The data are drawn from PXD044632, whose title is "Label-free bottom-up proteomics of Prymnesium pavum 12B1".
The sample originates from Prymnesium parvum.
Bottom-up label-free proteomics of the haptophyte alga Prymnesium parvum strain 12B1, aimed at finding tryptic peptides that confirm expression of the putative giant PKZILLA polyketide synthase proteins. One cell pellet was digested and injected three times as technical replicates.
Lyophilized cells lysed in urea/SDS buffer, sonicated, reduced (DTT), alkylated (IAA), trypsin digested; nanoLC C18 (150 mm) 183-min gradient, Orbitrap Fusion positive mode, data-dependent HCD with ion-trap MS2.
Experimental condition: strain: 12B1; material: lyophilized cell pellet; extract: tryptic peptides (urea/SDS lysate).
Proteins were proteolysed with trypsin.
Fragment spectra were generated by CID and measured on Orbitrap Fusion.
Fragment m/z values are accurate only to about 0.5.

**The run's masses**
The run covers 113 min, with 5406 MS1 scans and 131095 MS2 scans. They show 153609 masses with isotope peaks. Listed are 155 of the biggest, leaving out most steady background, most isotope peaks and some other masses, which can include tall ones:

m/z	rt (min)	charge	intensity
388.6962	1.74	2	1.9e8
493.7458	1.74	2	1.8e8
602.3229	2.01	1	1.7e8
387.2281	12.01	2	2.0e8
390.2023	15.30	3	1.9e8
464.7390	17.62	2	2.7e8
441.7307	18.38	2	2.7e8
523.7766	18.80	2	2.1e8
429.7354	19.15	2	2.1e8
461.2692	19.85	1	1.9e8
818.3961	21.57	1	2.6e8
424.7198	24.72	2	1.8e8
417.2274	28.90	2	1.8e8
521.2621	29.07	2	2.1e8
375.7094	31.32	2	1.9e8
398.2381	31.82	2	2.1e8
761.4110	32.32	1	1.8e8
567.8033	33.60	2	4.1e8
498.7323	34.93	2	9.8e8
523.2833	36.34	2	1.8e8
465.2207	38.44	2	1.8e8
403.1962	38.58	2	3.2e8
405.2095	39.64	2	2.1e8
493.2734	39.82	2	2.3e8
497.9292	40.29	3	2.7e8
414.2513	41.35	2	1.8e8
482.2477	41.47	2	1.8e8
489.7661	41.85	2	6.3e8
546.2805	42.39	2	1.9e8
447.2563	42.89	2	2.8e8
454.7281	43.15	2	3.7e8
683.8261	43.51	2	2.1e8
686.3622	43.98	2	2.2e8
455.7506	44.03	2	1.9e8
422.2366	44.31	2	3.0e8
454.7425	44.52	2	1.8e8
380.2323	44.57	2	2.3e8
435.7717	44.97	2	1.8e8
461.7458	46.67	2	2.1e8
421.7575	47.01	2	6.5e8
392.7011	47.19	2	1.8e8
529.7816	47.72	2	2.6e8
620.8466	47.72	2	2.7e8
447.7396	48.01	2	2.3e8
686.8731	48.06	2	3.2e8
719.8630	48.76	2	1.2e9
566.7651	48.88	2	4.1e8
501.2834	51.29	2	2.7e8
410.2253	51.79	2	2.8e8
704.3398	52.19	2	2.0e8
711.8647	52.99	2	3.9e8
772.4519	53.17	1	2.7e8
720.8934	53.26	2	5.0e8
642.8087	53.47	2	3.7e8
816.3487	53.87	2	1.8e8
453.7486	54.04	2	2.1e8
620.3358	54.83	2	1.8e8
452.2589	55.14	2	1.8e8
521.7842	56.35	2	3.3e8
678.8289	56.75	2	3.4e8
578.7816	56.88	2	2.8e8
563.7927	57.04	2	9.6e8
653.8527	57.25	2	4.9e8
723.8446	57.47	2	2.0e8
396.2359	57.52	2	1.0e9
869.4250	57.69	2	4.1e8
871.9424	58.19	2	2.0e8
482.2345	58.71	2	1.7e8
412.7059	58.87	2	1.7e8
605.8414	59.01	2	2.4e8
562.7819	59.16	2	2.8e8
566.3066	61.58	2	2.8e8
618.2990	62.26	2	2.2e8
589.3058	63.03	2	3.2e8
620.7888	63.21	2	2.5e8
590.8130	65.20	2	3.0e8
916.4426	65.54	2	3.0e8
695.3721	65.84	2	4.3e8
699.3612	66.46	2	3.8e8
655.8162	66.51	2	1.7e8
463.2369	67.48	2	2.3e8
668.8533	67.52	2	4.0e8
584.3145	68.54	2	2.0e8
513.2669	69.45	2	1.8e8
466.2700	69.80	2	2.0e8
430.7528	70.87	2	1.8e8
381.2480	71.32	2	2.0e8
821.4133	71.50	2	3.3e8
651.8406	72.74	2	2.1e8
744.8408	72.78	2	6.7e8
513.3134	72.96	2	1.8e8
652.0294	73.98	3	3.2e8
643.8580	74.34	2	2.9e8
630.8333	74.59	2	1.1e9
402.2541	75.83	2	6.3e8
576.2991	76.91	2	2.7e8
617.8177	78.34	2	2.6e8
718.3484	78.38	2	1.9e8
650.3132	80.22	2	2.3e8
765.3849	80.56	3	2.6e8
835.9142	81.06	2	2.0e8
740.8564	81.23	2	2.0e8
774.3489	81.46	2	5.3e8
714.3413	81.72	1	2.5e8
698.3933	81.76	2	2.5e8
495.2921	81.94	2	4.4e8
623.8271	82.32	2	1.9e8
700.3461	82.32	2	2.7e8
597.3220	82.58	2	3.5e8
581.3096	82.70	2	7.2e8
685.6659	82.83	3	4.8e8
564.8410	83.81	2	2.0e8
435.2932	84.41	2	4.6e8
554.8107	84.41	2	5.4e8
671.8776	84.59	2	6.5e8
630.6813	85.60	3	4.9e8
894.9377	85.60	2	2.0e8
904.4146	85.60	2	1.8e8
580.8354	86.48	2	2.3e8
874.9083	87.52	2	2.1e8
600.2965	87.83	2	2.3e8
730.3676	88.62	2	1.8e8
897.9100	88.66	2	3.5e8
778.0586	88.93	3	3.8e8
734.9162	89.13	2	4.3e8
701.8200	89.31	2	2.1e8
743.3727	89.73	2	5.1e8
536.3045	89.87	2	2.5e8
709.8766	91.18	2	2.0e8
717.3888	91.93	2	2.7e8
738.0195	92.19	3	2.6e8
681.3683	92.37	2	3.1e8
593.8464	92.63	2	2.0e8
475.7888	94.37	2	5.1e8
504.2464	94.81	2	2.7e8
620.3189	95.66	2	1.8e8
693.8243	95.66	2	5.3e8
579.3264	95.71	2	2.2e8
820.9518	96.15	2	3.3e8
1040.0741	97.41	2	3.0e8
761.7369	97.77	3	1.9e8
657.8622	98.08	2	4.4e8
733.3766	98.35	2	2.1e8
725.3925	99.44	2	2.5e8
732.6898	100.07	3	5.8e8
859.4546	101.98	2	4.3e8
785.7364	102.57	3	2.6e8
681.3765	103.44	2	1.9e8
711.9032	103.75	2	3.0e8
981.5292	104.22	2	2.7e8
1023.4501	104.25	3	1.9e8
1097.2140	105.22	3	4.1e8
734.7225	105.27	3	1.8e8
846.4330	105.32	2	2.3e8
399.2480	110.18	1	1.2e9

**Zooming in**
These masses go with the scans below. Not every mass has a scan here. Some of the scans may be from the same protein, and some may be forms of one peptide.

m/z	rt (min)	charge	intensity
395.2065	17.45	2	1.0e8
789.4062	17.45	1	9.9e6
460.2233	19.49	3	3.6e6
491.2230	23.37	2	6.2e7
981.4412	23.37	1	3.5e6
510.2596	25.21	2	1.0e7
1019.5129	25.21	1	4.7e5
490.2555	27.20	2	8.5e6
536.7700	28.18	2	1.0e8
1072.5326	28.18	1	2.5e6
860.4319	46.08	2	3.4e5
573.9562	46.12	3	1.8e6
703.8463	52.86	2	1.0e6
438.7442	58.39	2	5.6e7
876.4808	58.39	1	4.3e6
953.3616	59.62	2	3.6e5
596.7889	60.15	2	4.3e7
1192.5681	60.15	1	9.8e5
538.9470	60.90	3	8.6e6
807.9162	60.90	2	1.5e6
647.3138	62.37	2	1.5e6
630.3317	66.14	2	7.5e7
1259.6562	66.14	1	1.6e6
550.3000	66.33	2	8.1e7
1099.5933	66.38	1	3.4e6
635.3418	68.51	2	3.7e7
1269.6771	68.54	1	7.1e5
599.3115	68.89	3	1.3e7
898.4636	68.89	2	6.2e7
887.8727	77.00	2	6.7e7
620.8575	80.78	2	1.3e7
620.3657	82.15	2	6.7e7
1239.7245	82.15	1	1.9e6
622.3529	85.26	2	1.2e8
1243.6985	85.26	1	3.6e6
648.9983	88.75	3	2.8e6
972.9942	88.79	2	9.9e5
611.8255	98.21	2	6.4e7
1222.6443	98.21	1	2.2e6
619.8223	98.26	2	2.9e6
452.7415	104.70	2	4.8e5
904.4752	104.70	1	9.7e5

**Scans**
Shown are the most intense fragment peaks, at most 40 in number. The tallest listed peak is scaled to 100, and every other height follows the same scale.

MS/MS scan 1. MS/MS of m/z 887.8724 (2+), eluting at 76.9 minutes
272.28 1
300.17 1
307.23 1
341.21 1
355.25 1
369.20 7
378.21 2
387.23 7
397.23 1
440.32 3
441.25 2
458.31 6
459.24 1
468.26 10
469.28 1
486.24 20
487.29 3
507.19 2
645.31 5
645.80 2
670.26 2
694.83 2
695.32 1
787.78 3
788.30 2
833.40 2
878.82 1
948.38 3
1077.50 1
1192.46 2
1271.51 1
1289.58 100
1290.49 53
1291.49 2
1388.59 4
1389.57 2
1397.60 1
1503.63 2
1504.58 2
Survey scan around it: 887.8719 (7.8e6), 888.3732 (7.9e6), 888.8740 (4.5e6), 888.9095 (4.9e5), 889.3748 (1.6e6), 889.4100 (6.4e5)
Leading candidate: SLADVPDEDYYEAC(cam)K
Probability: 0.99
Peak assignments: 307.23 (y2), 369.20 (b4-H2O), 378.21 (y3), 387.23 (b4), 458.31 (a5), 468.26 (b5-H2O), 469.28 (b5-H2O isotope), 486.24 (b5), 487.29 (b5 isotope), 645.31 (y10^2+), 670.26 (y5), 787.78 (y13^2+), 833.40 (y6), 948.38 (y7), 1271.51 (y10-H2O), 1289.58 (y10), 1290.49 (y10 isotope), 1388.59 (y11), 1389.57 (y11 isotope), 1397.60 (b12), 1503.63 (y12), 1504.58 (y12 isotope)

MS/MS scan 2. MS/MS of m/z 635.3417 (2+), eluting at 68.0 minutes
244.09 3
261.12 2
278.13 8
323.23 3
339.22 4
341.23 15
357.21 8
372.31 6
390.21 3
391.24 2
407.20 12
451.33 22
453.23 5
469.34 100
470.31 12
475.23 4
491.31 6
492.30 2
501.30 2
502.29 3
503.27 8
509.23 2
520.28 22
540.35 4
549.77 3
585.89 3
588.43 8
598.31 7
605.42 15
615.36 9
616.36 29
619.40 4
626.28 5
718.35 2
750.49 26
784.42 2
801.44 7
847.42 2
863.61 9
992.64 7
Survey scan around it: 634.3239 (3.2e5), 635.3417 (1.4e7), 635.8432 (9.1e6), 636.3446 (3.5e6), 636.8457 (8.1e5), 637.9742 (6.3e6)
Leading candidate: YNELLPAPPGAK
Probability: 0.99
Peak assignments: 261.12 (b2-NH3), 278.13 (b2), 372.31 (y4), 390.21 (b3-NH3), 407.20 (b3), 451.33 (y5-H2O), 469.34 (y5), 470.31 (y5 isotope), 502.29 (b4-H2O), 503.27 (b4-NH3), 520.28 (b4), 540.35 (y6), 605.42 (a5), 615.36 (b5-H2O), 616.36 (b5-NH3), 619.40 (y7-H2O), 750.49 (y8), 784.42 (b7-NH3), 801.44 (b7), 863.61 (y9), 992.64 (y10)

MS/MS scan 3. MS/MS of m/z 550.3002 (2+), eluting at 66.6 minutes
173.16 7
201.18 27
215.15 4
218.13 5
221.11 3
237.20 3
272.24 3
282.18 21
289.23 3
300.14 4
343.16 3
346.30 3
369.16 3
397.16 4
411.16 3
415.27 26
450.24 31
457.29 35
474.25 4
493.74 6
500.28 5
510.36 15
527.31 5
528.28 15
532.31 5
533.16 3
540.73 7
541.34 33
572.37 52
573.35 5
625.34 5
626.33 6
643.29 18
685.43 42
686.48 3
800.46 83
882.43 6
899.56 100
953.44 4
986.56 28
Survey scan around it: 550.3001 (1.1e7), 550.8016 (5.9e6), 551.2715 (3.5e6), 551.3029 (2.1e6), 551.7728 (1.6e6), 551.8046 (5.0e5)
Leading candidate: ISVDLDPAAAK
Probability: 0.99
Peak assignments: 173.16 (a2), 201.18 (b2), 218.13 (y2), 282.18 (b3-H2O), 289.23 (y3), 300.14 (b3), 397.16 (b4-H2O), 415.27 (b4), 450.24 (y9^2+), 457.29 (y5), 493.74 (y10^2+), 510.36 (b5-H2O), 528.28 (b5), 541.34 (precursor-H2O^2+), 572.37 (y6), 573.35 (y6 isotope), 625.34 (b6-H2O), 626.33 (b6-NH3), 643.29 (b6), 685.43 (y7), 686.48 (y7 isotope), 800.46 (y8), 899.56 (y9), 953.44 (b10), 986.56 (y10)

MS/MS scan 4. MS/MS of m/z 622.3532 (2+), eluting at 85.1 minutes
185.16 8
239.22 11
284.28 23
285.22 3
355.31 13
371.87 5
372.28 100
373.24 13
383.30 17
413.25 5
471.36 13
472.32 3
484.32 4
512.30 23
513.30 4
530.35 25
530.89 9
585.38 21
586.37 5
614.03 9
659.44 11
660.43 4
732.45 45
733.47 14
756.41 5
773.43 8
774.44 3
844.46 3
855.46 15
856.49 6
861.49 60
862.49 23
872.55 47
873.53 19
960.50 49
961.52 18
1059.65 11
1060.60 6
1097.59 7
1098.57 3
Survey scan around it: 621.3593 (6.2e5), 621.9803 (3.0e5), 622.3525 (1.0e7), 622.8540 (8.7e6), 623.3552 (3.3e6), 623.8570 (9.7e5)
Leading candidate: LAVVEFNVPGAK
Probability: 0.99
Peak assignments: 185.16 (b2), 284.28 (b3), 355.31 (a4), 372.28 (y4), 373.24 (y4 isotope), 383.30 (b4), 471.36 (y5), 472.32 (y5 isotope), 484.32 (a5), 512.30 (b5), 513.30 (b5 isotope), 530.35 (y10^2+), 585.38 (y6), 586.37 (y6 isotope), 659.44 (b6), 660.43 (b6 isotope), 732.45 (y7), 733.47 (y7 isotope), 756.41 (b7-NH3), 773.43 (b7), 774.44 (b7 isotope), 855.46 (b8-NH3), 856.49 (b8-NH3 isotope), 861.49 (y8), 862.49 (y8 isotope), 872.55 (b8), 873.53 (b8 isotope), 960.50 (y9), 961.52 (y9 isotope), 1059.65 (y10), 1060.60 (y10 isotope), 1097.59 (b11), 1098.57 (b11 isotope)

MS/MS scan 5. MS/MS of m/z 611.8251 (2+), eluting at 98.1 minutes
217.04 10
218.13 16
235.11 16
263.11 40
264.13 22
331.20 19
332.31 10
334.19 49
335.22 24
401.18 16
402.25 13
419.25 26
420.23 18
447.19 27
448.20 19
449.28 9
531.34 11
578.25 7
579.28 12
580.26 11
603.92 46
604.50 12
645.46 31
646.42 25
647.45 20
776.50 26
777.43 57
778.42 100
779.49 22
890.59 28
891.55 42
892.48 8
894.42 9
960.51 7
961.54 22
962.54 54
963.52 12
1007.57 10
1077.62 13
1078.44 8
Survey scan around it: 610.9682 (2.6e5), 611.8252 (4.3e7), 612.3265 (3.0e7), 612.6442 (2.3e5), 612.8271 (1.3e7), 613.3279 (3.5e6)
Leading candidate: FDALMNSLLAK
Probability: 0.99
Peak assignments: 218.13 (y2), 235.11 (a2), 263.11 (b2), 331.20 (y3), 334.19 (b3), 419.25 (a4), 447.19 (b4), 531.34 (y5), 578.25 (b5), 645.46 (y6), 776.50 (y7), 892.48 (b8), 960.51 (y9)

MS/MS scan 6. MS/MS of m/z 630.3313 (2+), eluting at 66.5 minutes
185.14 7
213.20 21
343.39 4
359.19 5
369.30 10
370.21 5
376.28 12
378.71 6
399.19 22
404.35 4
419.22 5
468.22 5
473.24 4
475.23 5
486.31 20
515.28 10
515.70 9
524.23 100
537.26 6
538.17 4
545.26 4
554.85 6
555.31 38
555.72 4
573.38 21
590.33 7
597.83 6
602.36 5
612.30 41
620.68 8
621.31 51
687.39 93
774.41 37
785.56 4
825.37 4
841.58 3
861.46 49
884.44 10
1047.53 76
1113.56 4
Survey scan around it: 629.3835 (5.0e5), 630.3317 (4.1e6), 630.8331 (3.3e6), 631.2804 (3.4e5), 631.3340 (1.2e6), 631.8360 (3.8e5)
Leading candidate: LVWSSPDVQTK
Probability: 0.99
Peak assignments: 185.14 (a2), 213.20 (b2), 359.19 (y3-NH3), 376.28 (y3), 378.71 (y7-H2O^2+), 399.19 (b3), 468.22 (b4-H2O), 475.23 (y4), 486.31 (b4), 515.28 (y9-H2O^2+), 524.23 (y9^2+), 545.26 (a5), 555.31 (b5-H2O), 573.38 (b5), 590.33 (y5), 621.31 (precursor-H2O^2+), 687.39 (y6), 774.41 (y7), 785.56 (b7), 861.46 (y8), 884.44 (b8), 1047.53 (y9), 1113.56 (b10)

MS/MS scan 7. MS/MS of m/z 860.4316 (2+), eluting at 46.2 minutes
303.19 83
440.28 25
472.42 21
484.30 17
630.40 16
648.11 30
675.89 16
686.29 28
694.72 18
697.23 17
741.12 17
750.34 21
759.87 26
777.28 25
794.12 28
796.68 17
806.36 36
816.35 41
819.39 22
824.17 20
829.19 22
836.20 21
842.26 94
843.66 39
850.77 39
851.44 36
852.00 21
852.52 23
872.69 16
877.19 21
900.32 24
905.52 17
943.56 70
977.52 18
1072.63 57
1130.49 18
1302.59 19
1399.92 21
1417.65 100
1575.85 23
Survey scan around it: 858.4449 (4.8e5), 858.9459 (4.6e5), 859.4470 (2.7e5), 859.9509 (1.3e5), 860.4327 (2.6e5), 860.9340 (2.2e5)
Leading candidate: YLEGGKEAGGQLVDQR
Probability: 0.90
Peak assignments: 303.19 (y2), 472.42 (y9^2+), 630.40 (y5 or b6-H2O), 648.11 (b6), 777.28 (b7), 851.44 (precursor-H2O^2+), 872.69 (y8), 905.52 (b9), 943.56 (y9), 1072.63 (y10), 1302.59 (b13), 1417.65 (b14)

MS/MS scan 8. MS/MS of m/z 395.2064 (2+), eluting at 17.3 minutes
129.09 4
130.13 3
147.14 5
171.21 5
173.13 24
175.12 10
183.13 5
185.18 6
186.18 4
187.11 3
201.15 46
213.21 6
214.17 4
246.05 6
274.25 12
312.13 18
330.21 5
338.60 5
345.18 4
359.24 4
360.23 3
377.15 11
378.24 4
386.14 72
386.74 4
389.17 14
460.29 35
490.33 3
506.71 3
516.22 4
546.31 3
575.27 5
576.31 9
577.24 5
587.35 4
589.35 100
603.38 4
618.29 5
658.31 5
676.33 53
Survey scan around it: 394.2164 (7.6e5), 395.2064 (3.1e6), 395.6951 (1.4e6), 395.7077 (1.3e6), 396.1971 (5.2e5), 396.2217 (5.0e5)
Leading candidate: ISEGEVR
Probability: 0.99
Peak assignments: 173.13 (a2), 175.12 (y1), 183.13 (b2-H2O), 201.15 (b2), 274.25 (y2), 312.13 (b3-H2O), 330.21 (b3), 359.24 (a4), 386.14 (precursor-H2O^2+), 460.29 (y4), 516.22 (b5), 587.35 (a6), 589.35 (y5), 658.31 (y6-H2O), 676.33 (y6)

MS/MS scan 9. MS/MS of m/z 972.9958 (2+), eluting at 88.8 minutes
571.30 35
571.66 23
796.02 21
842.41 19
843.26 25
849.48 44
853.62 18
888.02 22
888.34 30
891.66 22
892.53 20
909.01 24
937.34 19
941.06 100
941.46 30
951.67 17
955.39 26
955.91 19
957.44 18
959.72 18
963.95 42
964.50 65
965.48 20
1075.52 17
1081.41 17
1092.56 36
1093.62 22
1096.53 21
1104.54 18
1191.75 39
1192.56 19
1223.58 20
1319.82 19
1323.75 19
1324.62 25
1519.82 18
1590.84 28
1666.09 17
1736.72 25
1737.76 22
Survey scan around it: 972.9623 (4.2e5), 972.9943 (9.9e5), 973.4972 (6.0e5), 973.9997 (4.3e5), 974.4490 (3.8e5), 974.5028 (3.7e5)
Leading candidate: HAAFAQQVQDYDALIVR
Probability: 0.99
Peak assignments: 571.30 (y5), 849.48 (y7), 853.62 (b8), 963.95 (precursor-H2O^2+), 964.50 (y8), 965.48 (y8 isotope), 1075.52 (y9-NH3), 1092.56 (y9), 1093.62 (y9 isotope), 1096.53 (b10), 1191.75 (y10), 1192.56 (y10 isotope), 1319.82 (y11), 1666.09 (y14), 1736.72 (y15), 1737.76 (y15 isotope)

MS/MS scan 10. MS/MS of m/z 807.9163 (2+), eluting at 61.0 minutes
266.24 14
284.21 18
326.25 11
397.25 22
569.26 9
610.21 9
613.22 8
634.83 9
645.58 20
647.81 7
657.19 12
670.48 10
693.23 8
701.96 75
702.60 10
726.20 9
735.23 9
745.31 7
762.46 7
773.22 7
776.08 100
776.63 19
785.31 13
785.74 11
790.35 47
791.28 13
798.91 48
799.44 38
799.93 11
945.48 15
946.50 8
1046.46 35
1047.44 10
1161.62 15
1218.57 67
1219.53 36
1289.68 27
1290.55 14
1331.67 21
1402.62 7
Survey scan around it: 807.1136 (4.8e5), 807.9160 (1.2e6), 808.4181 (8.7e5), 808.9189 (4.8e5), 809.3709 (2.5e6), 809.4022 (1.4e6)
Leading candidate: VLLAGDTC(cam)QM(ox)IIHK
Probability: 0.99
Peak assignments: 266.24 (y2-H2O), 284.21 (y2), 326.25 (b3), 397.25 (y3 or b4), 569.26 (b6), 645.58 (y11^2+), 670.48 (b7), 701.96 (y12^2+), 785.31 (y6), 798.91 (precursor-H2O^2+), 945.48 (y7), 946.50 (y7 isotope), 1046.46 (y8), 1047.44 (y8 isotope), 1161.62 (y9), 1218.57 (y10), 1219.53 (y10 isotope), 1289.68 (y11), 1290.55 (y11 isotope), 1331.67 (b12), 1402.62 (y12)

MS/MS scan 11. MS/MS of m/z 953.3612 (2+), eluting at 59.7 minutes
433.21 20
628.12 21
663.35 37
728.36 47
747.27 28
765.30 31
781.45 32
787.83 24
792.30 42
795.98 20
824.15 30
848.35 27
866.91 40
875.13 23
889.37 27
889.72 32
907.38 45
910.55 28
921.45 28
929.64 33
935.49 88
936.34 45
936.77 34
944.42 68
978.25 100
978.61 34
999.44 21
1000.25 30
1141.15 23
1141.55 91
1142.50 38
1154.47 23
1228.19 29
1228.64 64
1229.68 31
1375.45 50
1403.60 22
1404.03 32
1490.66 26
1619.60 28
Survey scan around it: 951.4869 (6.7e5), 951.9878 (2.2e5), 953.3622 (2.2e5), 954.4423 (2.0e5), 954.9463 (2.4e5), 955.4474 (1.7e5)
Leading candidate: GAASEDFSYADEDDEER
Probability: 0.99
Peak assignments: 433.21 (y3), 663.35 (y5), 747.27 (b8-H2O), 765.30 (b8), 792.30 (y6), 889.72 (y15^2+), 907.38 (y7), 910.55 (b9-H2O), 944.42 (precursor-H2O^2+), 978.25 (y8), 999.44 (b10), 1141.55 (y9), 1142.50 (y9 isotope), 1228.64 (y10), 1229.68 (y10 isotope), 1375.45 (y11), 1490.66 (y12), 1619.60 (y13)

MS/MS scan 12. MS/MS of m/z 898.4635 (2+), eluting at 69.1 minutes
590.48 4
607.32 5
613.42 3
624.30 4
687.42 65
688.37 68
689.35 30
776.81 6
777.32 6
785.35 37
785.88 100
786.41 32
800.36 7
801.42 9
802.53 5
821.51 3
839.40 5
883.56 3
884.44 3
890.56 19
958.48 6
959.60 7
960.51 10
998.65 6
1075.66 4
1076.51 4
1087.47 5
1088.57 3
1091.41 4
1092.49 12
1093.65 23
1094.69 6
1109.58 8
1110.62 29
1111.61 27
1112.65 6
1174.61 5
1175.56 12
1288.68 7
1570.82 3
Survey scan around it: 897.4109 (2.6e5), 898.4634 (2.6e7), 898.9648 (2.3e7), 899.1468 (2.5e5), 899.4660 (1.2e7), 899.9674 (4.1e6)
Leading candidate: INPGQLSQGTLPGTQER
Probability: 0.90
Peak assignments: 590.48 (y5), 687.42 (y6), 785.35 (y15^2+), 800.36 (y7), 821.51 (b8-NH3), 883.56 (y8-H2O), 884.44 (y8-NH3), 958.48 (y9), 1092.49 (b11-NH3), 1109.58 (b11)

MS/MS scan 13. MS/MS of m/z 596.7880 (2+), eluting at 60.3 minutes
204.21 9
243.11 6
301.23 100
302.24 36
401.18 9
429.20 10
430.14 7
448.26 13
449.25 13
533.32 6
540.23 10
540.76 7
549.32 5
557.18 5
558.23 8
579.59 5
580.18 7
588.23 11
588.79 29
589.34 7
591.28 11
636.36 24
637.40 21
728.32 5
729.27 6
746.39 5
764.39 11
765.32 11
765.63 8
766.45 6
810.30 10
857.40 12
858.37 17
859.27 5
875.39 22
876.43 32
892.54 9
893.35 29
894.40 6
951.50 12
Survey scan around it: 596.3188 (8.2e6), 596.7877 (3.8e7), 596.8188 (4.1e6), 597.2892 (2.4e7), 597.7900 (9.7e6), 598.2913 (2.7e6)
Leading candidate: AGNWQSTFPGK
Probability: 0.99
Peak assignments: 204.21 (y2), 243.11 (b3), 301.23 (y3), 401.18 (a4), 429.20 (b4), 448.26 (y4), 540.23 (b5-NH3), 549.32 (y5), 557.18 (b5), 636.36 (y6), 728.32 (b7-NH3), 746.39 (y7-H2O), 764.39 (y7), 875.39 (b8-NH3), 892.54 (b8)

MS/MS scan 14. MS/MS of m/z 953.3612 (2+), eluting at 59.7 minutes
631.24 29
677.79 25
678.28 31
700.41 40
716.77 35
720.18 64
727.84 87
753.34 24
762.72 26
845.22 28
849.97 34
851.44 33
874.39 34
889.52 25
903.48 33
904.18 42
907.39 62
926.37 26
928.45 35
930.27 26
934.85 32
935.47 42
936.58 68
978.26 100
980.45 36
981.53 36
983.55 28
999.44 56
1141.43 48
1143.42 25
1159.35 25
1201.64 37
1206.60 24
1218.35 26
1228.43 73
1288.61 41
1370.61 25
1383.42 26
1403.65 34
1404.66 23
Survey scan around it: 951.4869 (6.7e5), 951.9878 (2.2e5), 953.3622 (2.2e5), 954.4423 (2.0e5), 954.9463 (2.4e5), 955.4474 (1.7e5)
Same precursor as scan 11 and at about the same time. Shared peaks include scan 11's b10, y7, y8, y9, y10 and y15^2+.
Leading candidate: GAASEDFSYADEDDEER
Probability: 0.90
Peak assignments: 678.28 (b7), 889.52 (y15^2+), 907.39 (y7), 928.45 (b9), 978.26 (y8), 999.44 (b10), 1141.43 (y9), 1228.43 (y10)

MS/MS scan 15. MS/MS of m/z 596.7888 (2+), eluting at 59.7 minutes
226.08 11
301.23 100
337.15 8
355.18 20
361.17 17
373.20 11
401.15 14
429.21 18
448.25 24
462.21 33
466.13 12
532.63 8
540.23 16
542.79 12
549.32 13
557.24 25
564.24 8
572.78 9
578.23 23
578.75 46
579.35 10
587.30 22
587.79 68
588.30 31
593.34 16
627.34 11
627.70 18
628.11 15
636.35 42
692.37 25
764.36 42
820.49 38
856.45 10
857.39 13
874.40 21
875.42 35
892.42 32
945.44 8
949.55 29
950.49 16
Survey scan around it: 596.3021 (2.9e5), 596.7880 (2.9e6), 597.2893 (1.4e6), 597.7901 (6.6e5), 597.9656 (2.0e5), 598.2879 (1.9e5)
The same precursor as scan 13. Shared peaks include scan 13's b4, b5, b8, y3, y4, y5, y6 and y7.
Leading candidate: AGNWQSTFPGK
Probability: 0.99
Peak assignments: 226.08 (b3-NH3), 301.23 (y3), 401.15 (a4), 429.21 (b4), 448.25 (y4), 532.63 (y9^2+), 540.23 (b5-NH3), 549.32 (y5), 557.24 (b5), 587.79 (precursor-H2O^2+), 627.34 (b6-NH3), 636.35 (y6), 764.36 (y7), 874.40 (b8-H2O), 875.42 (b8-NH3), 892.42 (b8), 950.49 (y8)

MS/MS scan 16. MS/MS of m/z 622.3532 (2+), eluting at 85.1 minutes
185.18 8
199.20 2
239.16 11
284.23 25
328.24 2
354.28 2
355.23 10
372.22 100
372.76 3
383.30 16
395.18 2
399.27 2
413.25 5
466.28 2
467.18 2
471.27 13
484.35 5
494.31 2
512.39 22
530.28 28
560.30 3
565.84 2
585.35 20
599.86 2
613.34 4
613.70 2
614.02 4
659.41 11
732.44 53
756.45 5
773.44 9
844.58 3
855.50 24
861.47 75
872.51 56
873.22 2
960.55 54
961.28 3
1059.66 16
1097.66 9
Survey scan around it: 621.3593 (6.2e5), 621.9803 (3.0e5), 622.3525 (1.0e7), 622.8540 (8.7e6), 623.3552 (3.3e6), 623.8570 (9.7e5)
The same precursor as scan 4 and at about the same time. Recurring here: scan 4's y4, y5, y6, y7, y8, y9, y10 and y10^2+.
Leading candidate: LAVVEFNVPGAK
Probability: 0.99
Peak assignments: 185.18 (b2), 284.23 (b3), 354.28 (y4-H2O), 355.23 (y4-NH3 or a4), 372.22 (y4), 383.30 (b4), 471.27 (y5), 484.35 (a5), 494.31 (b5-H2O), 512.39 (b5), 530.28 (y10^2+), 565.84 (y11^2+), 585.35 (y6), 613.34 (precursor-H2O^2+), 659.41 (b6), 732.44 (y7), 756.45 (b7-NH3), 773.44 (b7), 855.50 (b8-NH3), 861.47 (y8), 872.51 (b8), 960.55 (y9), 1059.66 (y10), 1097.66 (b11)

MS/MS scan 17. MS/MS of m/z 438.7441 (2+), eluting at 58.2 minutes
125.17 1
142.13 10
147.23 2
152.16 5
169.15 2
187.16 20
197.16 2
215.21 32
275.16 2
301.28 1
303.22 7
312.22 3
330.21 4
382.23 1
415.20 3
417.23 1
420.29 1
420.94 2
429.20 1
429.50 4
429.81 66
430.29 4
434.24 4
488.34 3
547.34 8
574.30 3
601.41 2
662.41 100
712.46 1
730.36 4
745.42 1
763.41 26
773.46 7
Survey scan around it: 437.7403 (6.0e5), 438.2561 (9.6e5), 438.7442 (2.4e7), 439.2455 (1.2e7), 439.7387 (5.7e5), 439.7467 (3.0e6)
Leading candidate: LTDLMGVK
Probability: 0.99
Peak assignments: 147.23 (y1), 187.16 (a2), 197.16 (b2-H2O), 215.21 (b2), 303.22 (y3), 312.22 (b3-H2O), 330.21 (b3), 415.20 (a4), 429.81 (precursor-H2O^2+), 434.24 (y4), 547.34 (y5), 574.30 (b5), 662.41 (y6), 730.36 (b7), 745.42 (y7-H2O), 763.41 (y7)

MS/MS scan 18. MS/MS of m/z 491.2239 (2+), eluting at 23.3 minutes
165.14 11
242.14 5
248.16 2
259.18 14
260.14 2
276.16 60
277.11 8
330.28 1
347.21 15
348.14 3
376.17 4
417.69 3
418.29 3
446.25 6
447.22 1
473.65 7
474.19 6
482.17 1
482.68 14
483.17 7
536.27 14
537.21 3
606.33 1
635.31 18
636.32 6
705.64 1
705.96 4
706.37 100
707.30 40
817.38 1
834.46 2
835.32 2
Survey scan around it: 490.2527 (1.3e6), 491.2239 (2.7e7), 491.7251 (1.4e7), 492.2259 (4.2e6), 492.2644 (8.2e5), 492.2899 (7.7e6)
Leading candidate: FQAVC(cam)GGDK
Probability: 0.99
Peak assignments: 248.16 (a2), 259.18 (b2-NH3), 276.16 (b2), 347.21 (b3), 376.17 (y4), 417.69 (y8^2+), 446.25 (b4), 447.22 (b4 isotope), 536.27 (y5), 537.21 (y5 isotope), 606.33 (b5), 635.31 (y6), 636.32 (y6 isotope), 706.37 (y7), 707.30 (y7 isotope)

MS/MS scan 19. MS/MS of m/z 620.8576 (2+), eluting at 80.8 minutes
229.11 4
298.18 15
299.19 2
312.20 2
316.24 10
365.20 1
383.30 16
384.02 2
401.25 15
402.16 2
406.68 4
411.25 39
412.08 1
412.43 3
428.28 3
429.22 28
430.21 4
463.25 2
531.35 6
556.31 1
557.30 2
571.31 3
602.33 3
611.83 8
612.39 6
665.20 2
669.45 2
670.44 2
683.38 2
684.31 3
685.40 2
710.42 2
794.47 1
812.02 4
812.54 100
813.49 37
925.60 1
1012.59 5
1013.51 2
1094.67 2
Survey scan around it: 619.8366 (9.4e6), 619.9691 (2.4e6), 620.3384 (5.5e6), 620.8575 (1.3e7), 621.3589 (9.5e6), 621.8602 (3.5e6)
Leading candidate: IDSIPIAN(deam)GVIK
Probability: 0.90
Peak assignments: 229.11 (b2), 298.18 (b3-H2O), 316.24 (b3), 401.25 (a4), 406.68 (y8^2+), 411.25 (b4-H2O), 412.08 (b4-H2O isotope), 429.22 (b4), 430.21 (b4 isotope), 531.35 (y5), 602.33 (y6), 611.83 (precursor-H2O^2+), 710.42 (b7), 812.54 (y8), 813.49 (y8 isotope), 1012.59 (y10), 1013.51 (y10 isotope), 1094.67 (b11)

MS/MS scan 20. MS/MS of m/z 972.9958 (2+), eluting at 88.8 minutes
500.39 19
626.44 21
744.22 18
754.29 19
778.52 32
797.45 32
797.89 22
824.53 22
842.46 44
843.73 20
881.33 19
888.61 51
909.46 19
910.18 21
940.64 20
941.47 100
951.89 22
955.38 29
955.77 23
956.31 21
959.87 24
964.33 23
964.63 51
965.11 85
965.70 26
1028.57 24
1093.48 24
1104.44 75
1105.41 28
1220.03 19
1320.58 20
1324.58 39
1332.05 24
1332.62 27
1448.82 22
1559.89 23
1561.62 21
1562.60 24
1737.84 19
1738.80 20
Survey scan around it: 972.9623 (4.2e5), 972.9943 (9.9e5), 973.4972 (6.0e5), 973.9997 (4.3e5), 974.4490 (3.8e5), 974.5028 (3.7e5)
Leading candidate: HAAFAQQVQDYDALIVR
Probability: 0.90
Peak assignments: 500.39 (y4), 626.44 (b6), 754.29 (b7), 824.53 (y14-H2O^2+)

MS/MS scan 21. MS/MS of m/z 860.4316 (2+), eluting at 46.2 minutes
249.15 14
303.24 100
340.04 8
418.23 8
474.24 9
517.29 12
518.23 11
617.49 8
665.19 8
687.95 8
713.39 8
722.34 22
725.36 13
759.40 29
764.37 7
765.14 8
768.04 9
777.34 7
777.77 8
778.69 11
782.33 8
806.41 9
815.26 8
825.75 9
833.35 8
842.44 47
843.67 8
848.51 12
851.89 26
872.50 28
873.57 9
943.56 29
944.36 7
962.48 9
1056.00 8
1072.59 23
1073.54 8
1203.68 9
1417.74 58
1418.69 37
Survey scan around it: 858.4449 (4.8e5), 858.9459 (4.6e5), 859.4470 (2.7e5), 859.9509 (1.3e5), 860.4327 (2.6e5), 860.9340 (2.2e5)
Same precursor as scan 7 and at about the same time. Shared peaks include scan 7's b7, b14, y2, y8, y9 and y10.
Leading candidate: YLEGGKEAGGQLVDQR
Probability: 0.99
Peak assignments: 249.15 (a2), 303.24 (y2), 418.23 (y3), 517.29 (y4), 713.39 (y14-H2O^2+), 722.34 (y14^2+), 759.40 (b7-H2O), 777.34 (b7), 848.51 (b8), 872.50 (y8), 873.57 (y8 isotope), 943.56 (y9), 944.36 (y9 isotope), 962.48 (b10), 1072.59 (y10), 1203.68 (b12), 1417.74 (b14), 1418.69 (b14 isotope)

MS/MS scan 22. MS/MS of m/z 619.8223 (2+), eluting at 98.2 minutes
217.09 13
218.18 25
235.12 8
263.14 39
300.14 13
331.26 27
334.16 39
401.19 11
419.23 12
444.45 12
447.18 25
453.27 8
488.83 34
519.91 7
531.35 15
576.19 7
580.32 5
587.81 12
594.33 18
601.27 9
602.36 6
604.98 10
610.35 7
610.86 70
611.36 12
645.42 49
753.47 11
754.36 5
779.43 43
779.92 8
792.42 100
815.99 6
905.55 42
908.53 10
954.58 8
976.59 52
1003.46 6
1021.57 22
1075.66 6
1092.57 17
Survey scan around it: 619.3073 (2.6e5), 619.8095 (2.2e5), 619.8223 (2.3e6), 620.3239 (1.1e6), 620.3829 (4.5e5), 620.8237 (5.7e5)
Against scan 5, this peptide measures about 15.99 Da heavier. Recurring here: scan 5's b2, b3, b4, y2, y3, y5 and y6. Shifted by that mass: that scan's b5 to 594.33, b8 to 908.53, y7 to 792.42, y9 to 976.59.
Leading candidate: FDALM(ox)NSLLAK
Probability: 0.99
Peak assignments: 218.18 (y2), 235.12 (a2), 263.14 (b2), 331.26 (y3), 334.16 (b3), 419.23 (a4), 444.45 (y4 or y8-H2O^2+), 447.18 (b4), 453.27 (y8^2+), 488.83 (y9^2+), 531.35 (y5), 576.19 (b5-H2O), 594.33 (b5), 610.86 (precursor-H2O^2+), 645.42 (y6), 792.42 (y7), 905.55 (y8), 908.53 (b8), 976.59 (y9), 1003.46 (b9-H2O), 1021.57 (b9), 1075.66 (b10-NH3), 1092.57 (b10)

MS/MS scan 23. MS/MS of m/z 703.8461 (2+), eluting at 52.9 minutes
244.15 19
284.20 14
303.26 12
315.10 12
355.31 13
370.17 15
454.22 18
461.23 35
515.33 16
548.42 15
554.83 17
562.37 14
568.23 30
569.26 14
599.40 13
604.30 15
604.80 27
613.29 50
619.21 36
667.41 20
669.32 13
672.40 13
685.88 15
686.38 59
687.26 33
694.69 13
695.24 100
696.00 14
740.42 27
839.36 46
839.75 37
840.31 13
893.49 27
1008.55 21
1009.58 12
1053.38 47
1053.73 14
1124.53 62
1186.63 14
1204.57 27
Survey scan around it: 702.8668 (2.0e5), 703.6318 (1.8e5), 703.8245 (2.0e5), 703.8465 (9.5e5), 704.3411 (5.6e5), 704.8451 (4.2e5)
Leading candidate: KPEGGLSAVGGNSAY
Probability: 0.80
Alternative assignments: something unlisted - 0.20
Peak assignments: 355.31 (b3), 454.22 (y4), 568.23 (y6), 569.26 (y6 isotope), 613.29 (b14^2+), 667.41 (y7), 669.32 (b7), 695.24 (precursor-H2O^2+), 740.42 (b8), 839.36 (b9)

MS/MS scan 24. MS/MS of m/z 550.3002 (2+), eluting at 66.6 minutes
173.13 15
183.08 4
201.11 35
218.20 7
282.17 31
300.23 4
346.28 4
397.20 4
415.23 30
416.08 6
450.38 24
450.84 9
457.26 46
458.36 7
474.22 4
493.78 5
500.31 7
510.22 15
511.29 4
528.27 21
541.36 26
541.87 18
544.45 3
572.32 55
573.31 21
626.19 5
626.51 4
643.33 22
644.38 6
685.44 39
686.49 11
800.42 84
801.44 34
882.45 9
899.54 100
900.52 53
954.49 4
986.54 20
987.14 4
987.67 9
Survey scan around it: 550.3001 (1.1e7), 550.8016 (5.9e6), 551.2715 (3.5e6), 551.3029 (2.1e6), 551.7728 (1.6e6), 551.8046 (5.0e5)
Same precursor as scan 3 and at about the same time. Recurring here: that scan's y5, y6, y7, y8, y9, y9^2+, y10 and y10^2+.
Leading candidate: ISVDLDPAAAK
Probability: 0.99
Peak assignments: 173.13 (a2), 183.08 (b2-H2O), 201.11 (b2), 218.20 (y2), 282.17 (b3-H2O), 300.23 (b3), 397.20 (b4-H2O), 415.23 (b4), 416.08 (b4 isotope), 450.38 (y9^2+), 457.26 (y5), 458.36 (y5 isotope), 493.78 (y10^2+), 500.31 (a5), 510.22 (b5-H2O), 528.27 (b5), 541.36 (precursor-H2O^2+), 572.32 (y6), 573.31 (y6 isotope), 643.33 (b6), 644.38 (b6 isotope), 685.44 (y7), 686.49 (y7 isotope), 800.42 (y8), 801.44 (y8 isotope), 882.45 (b9), 899.54 (y9), 900.52 (y9 isotope), 986.54 (y10)

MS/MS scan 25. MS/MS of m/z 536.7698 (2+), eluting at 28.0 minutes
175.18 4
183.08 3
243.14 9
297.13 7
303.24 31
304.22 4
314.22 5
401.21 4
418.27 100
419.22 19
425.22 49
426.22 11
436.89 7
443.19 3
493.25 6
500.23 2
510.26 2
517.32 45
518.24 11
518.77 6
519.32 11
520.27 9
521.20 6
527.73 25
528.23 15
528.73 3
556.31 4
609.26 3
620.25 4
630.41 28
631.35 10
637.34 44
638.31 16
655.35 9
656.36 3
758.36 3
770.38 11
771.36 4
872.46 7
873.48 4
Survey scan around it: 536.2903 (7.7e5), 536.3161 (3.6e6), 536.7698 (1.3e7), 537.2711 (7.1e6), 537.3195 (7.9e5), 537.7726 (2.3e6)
Against scan 7, the neutral mass is about 647.32 Da lighter. Shared peaks include scan 7's y2 and y8. Moved by the same mass: that scan's b13 to 655.35 (b7 here), b14 to 770.38 (b8 here).
Leading candidate: EAGGQLVDQR
Probability: 0.99
Peak assignments: 175.18 (y1), 183.08 (b2-H2O), 297.13 (b4-H2O), 303.24 (y2), 401.21 (y3-NH3), 418.27 (y3), 419.22 (y3 isotope), 425.22 (b5-H2O), 436.89 (y8^2+), 443.19 (b5), 500.23 (y4-NH3), 517.32 (y4), 518.24 (y4 isotope), 527.73 (precursor-H2O^2+), 556.31 (b6), 630.41 (y5), 631.35 (y5 isotope), 637.34 (b7-H2O), 655.35 (b7), 656.36 (b7 isotope), 758.36 (y6), 770.38 (b8), 771.36 (b8 isotope), 872.46 (y8), 873.48 (y8 isotope)

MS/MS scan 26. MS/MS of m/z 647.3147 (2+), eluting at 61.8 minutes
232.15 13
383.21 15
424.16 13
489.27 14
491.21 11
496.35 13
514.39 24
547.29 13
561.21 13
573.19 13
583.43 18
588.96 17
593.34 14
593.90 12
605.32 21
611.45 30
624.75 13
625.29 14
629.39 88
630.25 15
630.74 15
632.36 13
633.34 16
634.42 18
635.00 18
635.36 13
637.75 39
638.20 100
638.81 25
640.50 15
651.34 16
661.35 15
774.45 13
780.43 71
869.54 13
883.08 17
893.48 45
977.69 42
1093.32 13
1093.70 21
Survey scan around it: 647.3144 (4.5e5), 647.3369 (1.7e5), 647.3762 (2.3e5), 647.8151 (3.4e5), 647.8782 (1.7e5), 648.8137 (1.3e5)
Leading candidate: VTSLIEC(cam)C(cam)VGR
Probability: 0.99
Peak assignments: 232.15 (y2), 383.21 (b4-H2O), 491.21 (y4), 496.35 (b5-H2O), 514.39 (b5), 547.29 (y9^2+), 633.34 (y5-H2O), 638.20 (precursor-H2O^2+), 651.34 (y5), 780.43 (y6), 893.48 (y7), 1093.70 (y9)

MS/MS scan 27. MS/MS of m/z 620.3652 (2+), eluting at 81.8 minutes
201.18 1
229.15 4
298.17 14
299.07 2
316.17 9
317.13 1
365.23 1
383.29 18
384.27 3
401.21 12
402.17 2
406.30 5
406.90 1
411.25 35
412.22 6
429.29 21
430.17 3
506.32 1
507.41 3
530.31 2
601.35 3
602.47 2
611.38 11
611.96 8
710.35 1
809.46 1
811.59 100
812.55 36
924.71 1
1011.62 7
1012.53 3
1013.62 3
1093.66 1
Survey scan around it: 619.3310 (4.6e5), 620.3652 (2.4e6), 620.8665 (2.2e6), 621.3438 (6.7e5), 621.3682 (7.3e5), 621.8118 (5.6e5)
Relative to scan 19, this peptide measures about 0.98 Da lighter. The peaks in common include scan 19's b2, b3, b4, b7 and y8^2+.
Leading candidate: IDSIPIANGVIK
Probability: 0.99
Peak assignments: 201.18 (a2), 229.15 (b2), 298.17 (b3-H2O), 316.17 (b3), 401.21 (a4), 406.30 (y8^2+), 411.25 (b4-H2O), 429.29 (b4), 430.17 (b4 isotope), 530.31 (y5), 601.35 (y6), 611.38 (precursor-H2O^2+), 710.35 (b7), 811.59 (y8), 812.55 (y8 isotope), 1011.62 (y10), 1012.53 (y10 isotope), 1093.66 (b11)

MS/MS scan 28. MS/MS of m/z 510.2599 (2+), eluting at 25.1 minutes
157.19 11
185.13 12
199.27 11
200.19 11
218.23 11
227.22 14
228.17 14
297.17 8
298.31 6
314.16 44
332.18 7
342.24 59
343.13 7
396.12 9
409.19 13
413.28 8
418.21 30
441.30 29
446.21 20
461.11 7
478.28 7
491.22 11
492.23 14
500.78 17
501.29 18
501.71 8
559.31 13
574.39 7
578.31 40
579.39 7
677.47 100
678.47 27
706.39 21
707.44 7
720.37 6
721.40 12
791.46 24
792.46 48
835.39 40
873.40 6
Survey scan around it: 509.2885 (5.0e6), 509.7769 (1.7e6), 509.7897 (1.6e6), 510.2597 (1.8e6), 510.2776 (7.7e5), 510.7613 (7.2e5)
Leading candidate: AIEM(ox)LNNAK
Probability: 0.99
Peak assignments: 157.19 (a2), 185.13 (b2), 218.23 (y2), 297.17 (b3-NH3), 314.16 (b3), 332.18 (y3), 409.19 (y7-H2O^2+), 418.21 (y7^2+), 446.21 (y4), 461.11 (b4), 501.29 (precursor-H2O^2+), 559.31 (y5), 574.39 (b5), 706.39 (y6), 707.44 (y6 isotope), 835.39 (y7), 873.40 (b8)

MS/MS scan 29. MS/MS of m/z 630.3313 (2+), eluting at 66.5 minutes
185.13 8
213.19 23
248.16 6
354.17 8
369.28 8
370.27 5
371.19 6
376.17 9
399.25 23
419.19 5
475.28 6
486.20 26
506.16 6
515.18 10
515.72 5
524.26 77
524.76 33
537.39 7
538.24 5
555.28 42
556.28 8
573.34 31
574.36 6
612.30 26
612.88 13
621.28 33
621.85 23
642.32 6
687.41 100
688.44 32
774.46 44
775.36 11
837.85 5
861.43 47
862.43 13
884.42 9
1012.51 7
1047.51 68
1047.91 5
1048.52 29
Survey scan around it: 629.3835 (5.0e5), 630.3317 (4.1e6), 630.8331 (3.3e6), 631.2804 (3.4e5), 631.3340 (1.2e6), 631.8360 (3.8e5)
The same precursor as scan 6 and at about the same time. The peaks in common include scan 6's b8, y3, y4, y6, y7, y8, y9 and y9^2+.
Leading candidate: LVWSSPDVQTK
Probability: 0.99
Peak assignments: 185.13 (a2), 213.19 (b2), 248.16 (y2), 371.19 (a3), 376.17 (y3), 399.25 (b3), 475.28 (y4), 486.20 (b4), 515.18 (y9-H2O^2+), 524.26 (y9^2+), 555.28 (b5-H2O), 573.34 (b5), 574.36 (b5 isotope), 621.28 (precursor-H2O^2+), 642.32 (a6), 687.41 (y6), 688.44 (y6 isotope), 774.46 (y7), 775.36 (y7 isotope), 861.43 (y8), 862.43 (y8 isotope), 884.42 (b8), 1012.51 (b9), 1047.51 (y9)

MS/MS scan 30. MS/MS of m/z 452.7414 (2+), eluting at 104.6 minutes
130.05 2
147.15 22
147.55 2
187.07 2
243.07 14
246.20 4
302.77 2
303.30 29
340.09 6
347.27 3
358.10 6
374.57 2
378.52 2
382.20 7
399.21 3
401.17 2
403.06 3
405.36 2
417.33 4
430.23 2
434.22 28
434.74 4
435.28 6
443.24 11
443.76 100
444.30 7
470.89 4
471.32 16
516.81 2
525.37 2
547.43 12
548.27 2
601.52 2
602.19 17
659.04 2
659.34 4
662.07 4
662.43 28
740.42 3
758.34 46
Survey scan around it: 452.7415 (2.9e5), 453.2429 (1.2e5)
Against scan 17, this peptide measures about 27.99 Da heavier. Shared peaks include that scan's y1, y3, y4, y5 and y6. Shifted by that mass: that scan's b2 to 243.07, b3 to 358.10, b5 to 602.19, b7 to 758.34.
Leading candidate: (fo)-LTDLMGVK
Probability: 0.90
Peak assignments: 130.05 (y1-NH3), 147.15 (y1), 243.07 (b2), 246.20 (y2), 303.30 (y3), 340.09 (b3-H2O), 358.10 (b3), 382.20 (y7^2+), 417.33 (y4-NH3), 434.22 (y4), 443.76 (precursor-H2O^2+), 471.32 (b4), 547.43 (y5), 548.27 (y5 isotope), 602.19 (b5), 659.34 (b6), 662.43 (y6), 740.42 (b7-H2O), 758.34 (b7)

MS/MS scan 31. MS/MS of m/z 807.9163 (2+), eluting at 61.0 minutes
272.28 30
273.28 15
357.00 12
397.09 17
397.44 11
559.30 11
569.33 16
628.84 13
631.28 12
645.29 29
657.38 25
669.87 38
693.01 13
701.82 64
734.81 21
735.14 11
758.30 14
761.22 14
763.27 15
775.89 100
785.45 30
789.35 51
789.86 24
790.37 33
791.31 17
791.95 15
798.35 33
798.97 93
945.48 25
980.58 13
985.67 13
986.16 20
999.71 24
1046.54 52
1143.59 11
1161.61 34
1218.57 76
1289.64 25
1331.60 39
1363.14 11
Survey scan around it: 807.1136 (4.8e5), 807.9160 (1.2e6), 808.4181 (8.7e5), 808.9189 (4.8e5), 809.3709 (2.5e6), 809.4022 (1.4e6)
The same precursor as scan 10 and at about the same time. The peaks in common include scan 10's y6, y7, y8, y9, y10, y11, y11^2+ and y12^2+.
Leading candidate: VLLAGDTC(cam)QM(ox)IIHK
Probability: 0.99
Peak assignments: 397.09 (y3 or b4), 569.33 (b6), 645.29 (y11^2+), 657.38 (y5), 693.01 (y12-H2O^2+), 701.82 (y12^2+), 735.14 (b13^2+), 758.30 (y13^2+), 785.45 (y6), 798.97 (precursor-H2O^2+), 945.48 (y7), 1046.54 (y8), 1143.59 (y9-H2O), 1161.61 (y9), 1218.57 (y10), 1289.64 (y11), 1331.60 (b12)

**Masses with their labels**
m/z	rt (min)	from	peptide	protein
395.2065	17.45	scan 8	ISEGEVR	DUF6815 domain-containing protein (A0AB34J8L2)
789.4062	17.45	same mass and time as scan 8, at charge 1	ISEGEVR	DUF6815 domain-containing protein (A0AB34J8L2)
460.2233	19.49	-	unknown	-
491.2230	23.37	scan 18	FQAVC(cam)GGDK	DUF6815 domain-containing protein (A0AB34J8L2)
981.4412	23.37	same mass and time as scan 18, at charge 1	FQAVC(cam)GGDK	DUF6815 domain-containing protein (A0AB34J8L2)
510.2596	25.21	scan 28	AIEM(ox)LNNAK	DUF6815 domain-containing protein (A0AB34J8L2)
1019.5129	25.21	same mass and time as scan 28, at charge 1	AIEM(ox)LNNAK	DUF6815 domain-containing protein (A0AB34J8L2)
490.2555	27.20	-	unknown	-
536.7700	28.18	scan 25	EAGGQLVDQR	DUF6815 domain-containing protein (A0AB34J8L2)
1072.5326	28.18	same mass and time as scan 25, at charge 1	EAGGQLVDQR	DUF6815 domain-containing protein (A0AB34J8L2)
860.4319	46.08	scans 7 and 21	YLEGGKEAGGQLVDQR	DUF6815 domain-containing protein (A0AB34J8L2)
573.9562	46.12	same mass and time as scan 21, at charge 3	YLEGGKEAGGQLVDQR	DUF6815 domain-containing protein (A0AB34J8L2)
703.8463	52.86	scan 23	KPEGGLSAVGGNSAY (uncertain)	DUF6815 domain-containing protein (A0AB34J8L2), if the peptide is right
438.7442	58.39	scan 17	LTDLMGVK	DUF6815 domain-containing protein (A0AB34J8L2)
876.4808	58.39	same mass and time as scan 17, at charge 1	LTDLMGVK	DUF6815 domain-containing protein (A0AB34J8L2)
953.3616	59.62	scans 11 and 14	GAASEDFSYADEDDEER	Uncharacterized protein (A0AB34K7L1)
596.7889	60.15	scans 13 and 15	AGNWQSTFPGK	DUF6815 domain-containing protein (A0AB34J8L2)
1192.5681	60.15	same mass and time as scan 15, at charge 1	AGNWQSTFPGK	DUF6815 domain-containing protein (A0AB34J8L2)
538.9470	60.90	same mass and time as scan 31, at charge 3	VLLAGDTC(cam)QM(ox)IIHK	DUF6815 domain-containing protein (A0AB34J8L2)
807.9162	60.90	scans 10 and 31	VLLAGDTC(cam)QM(ox)IIHK	DUF6815 domain-containing protein (A0AB34J8L2)
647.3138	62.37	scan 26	VTSLIEC(cam)C(cam)VGR	Uncharacterized protein (A0AB34K7L1)
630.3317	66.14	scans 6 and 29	LVWSSPDVQTK	DUF6815 domain-containing protein (A0AB34J8L2)
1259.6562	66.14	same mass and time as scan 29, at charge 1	LVWSSPDVQTK	DUF6815 domain-containing protein (A0AB34J8L2)
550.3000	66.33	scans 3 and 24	ISVDLDPAAAK	DUF6815 domain-containing protein (A0AB34J8L2)
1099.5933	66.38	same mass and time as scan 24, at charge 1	ISVDLDPAAAK	DUF6815 domain-containing protein (A0AB34J8L2)
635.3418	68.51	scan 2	YNELLPAPPGAK	DUF6815 domain-containing protein (A0AB34J8L2)
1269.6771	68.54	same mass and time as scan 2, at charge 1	YNELLPAPPGAK	DUF6815 domain-containing protein (A0AB34J8L2)
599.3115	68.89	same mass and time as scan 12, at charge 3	INPGQLSQGTLPGTQER	DUF6815 domain-containing protein (A0AB34J8L2)
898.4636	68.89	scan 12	INPGQLSQGTLPGTQER	DUF6815 domain-containing protein (A0AB34J8L2)
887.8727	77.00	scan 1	SLADVPDEDYYEAC(cam)K	DUF6815 domain-containing protein (A0AB34J8L2)
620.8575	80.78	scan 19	IDSIPIAN(deam)GVIK	DUF6815 domain-containing protein (A0AB34J8L2)
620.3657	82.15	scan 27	IDSIPIANGVIK	DUF6815 domain-containing protein (A0AB34J8L2)
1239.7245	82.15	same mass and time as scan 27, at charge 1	IDSIPIANGVIK	DUF6815 domain-containing protein (A0AB34J8L2)
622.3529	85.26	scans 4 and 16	LAVVEFNVPGAK	DUF6815 domain-containing protein (A0AB34J8L2)
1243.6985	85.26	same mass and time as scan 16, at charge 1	LAVVEFNVPGAK	DUF6815 domain-containing protein (A0AB34J8L2)
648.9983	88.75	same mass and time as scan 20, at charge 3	HAAFAQQVQDYDALIVR	DUF6815 domain-containing protein (A0AB34J8L2)
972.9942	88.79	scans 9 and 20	HAAFAQQVQDYDALIVR	DUF6815 domain-containing protein (A0AB34J8L2)
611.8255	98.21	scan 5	FDALMNSLLAK	DUF6815 domain-containing protein (A0AB34J8L2)
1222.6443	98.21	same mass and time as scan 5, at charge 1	FDALMNSLLAK	DUF6815 domain-containing protein (A0AB34J8L2)
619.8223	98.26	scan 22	FDALM(ox)NSLLAK	DUF6815 domain-containing protein (A0AB34J8L2)
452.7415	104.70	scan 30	(fo)-LTDLMGVK	DUF6815 domain-containing protein (A0AB34J8L2)
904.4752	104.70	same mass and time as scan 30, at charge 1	(fo)-LTDLMGVK	DUF6815 domain-containing protein (A0AB34J8L2)

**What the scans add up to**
- Scans 1, 2, 3, 4, 5, 6, 7, 8, 9, 10, 12, 13, 15, 16, 17, 18, 19, 20, 21, 22, 24, 25, 27, 28, 29, 30 and 31: 17 peptides of DUF6815 domain-containing protein (AB1Y20_002247, A0AB34J8L2). These scans cover residues 39-49, 66-77, 80-91, 104-115, 130-174, 177-187, 297-323, 328-348 and 438-478 of its 479 residues. Scan 23 may belong here too.
- Scans 11, 14 and 26: 2 peptides of Uncharacterized protein (AB1Y20_009978, A0AB34K7L1). These scans cover residues 254-264 and 583-599 of its 814 residues.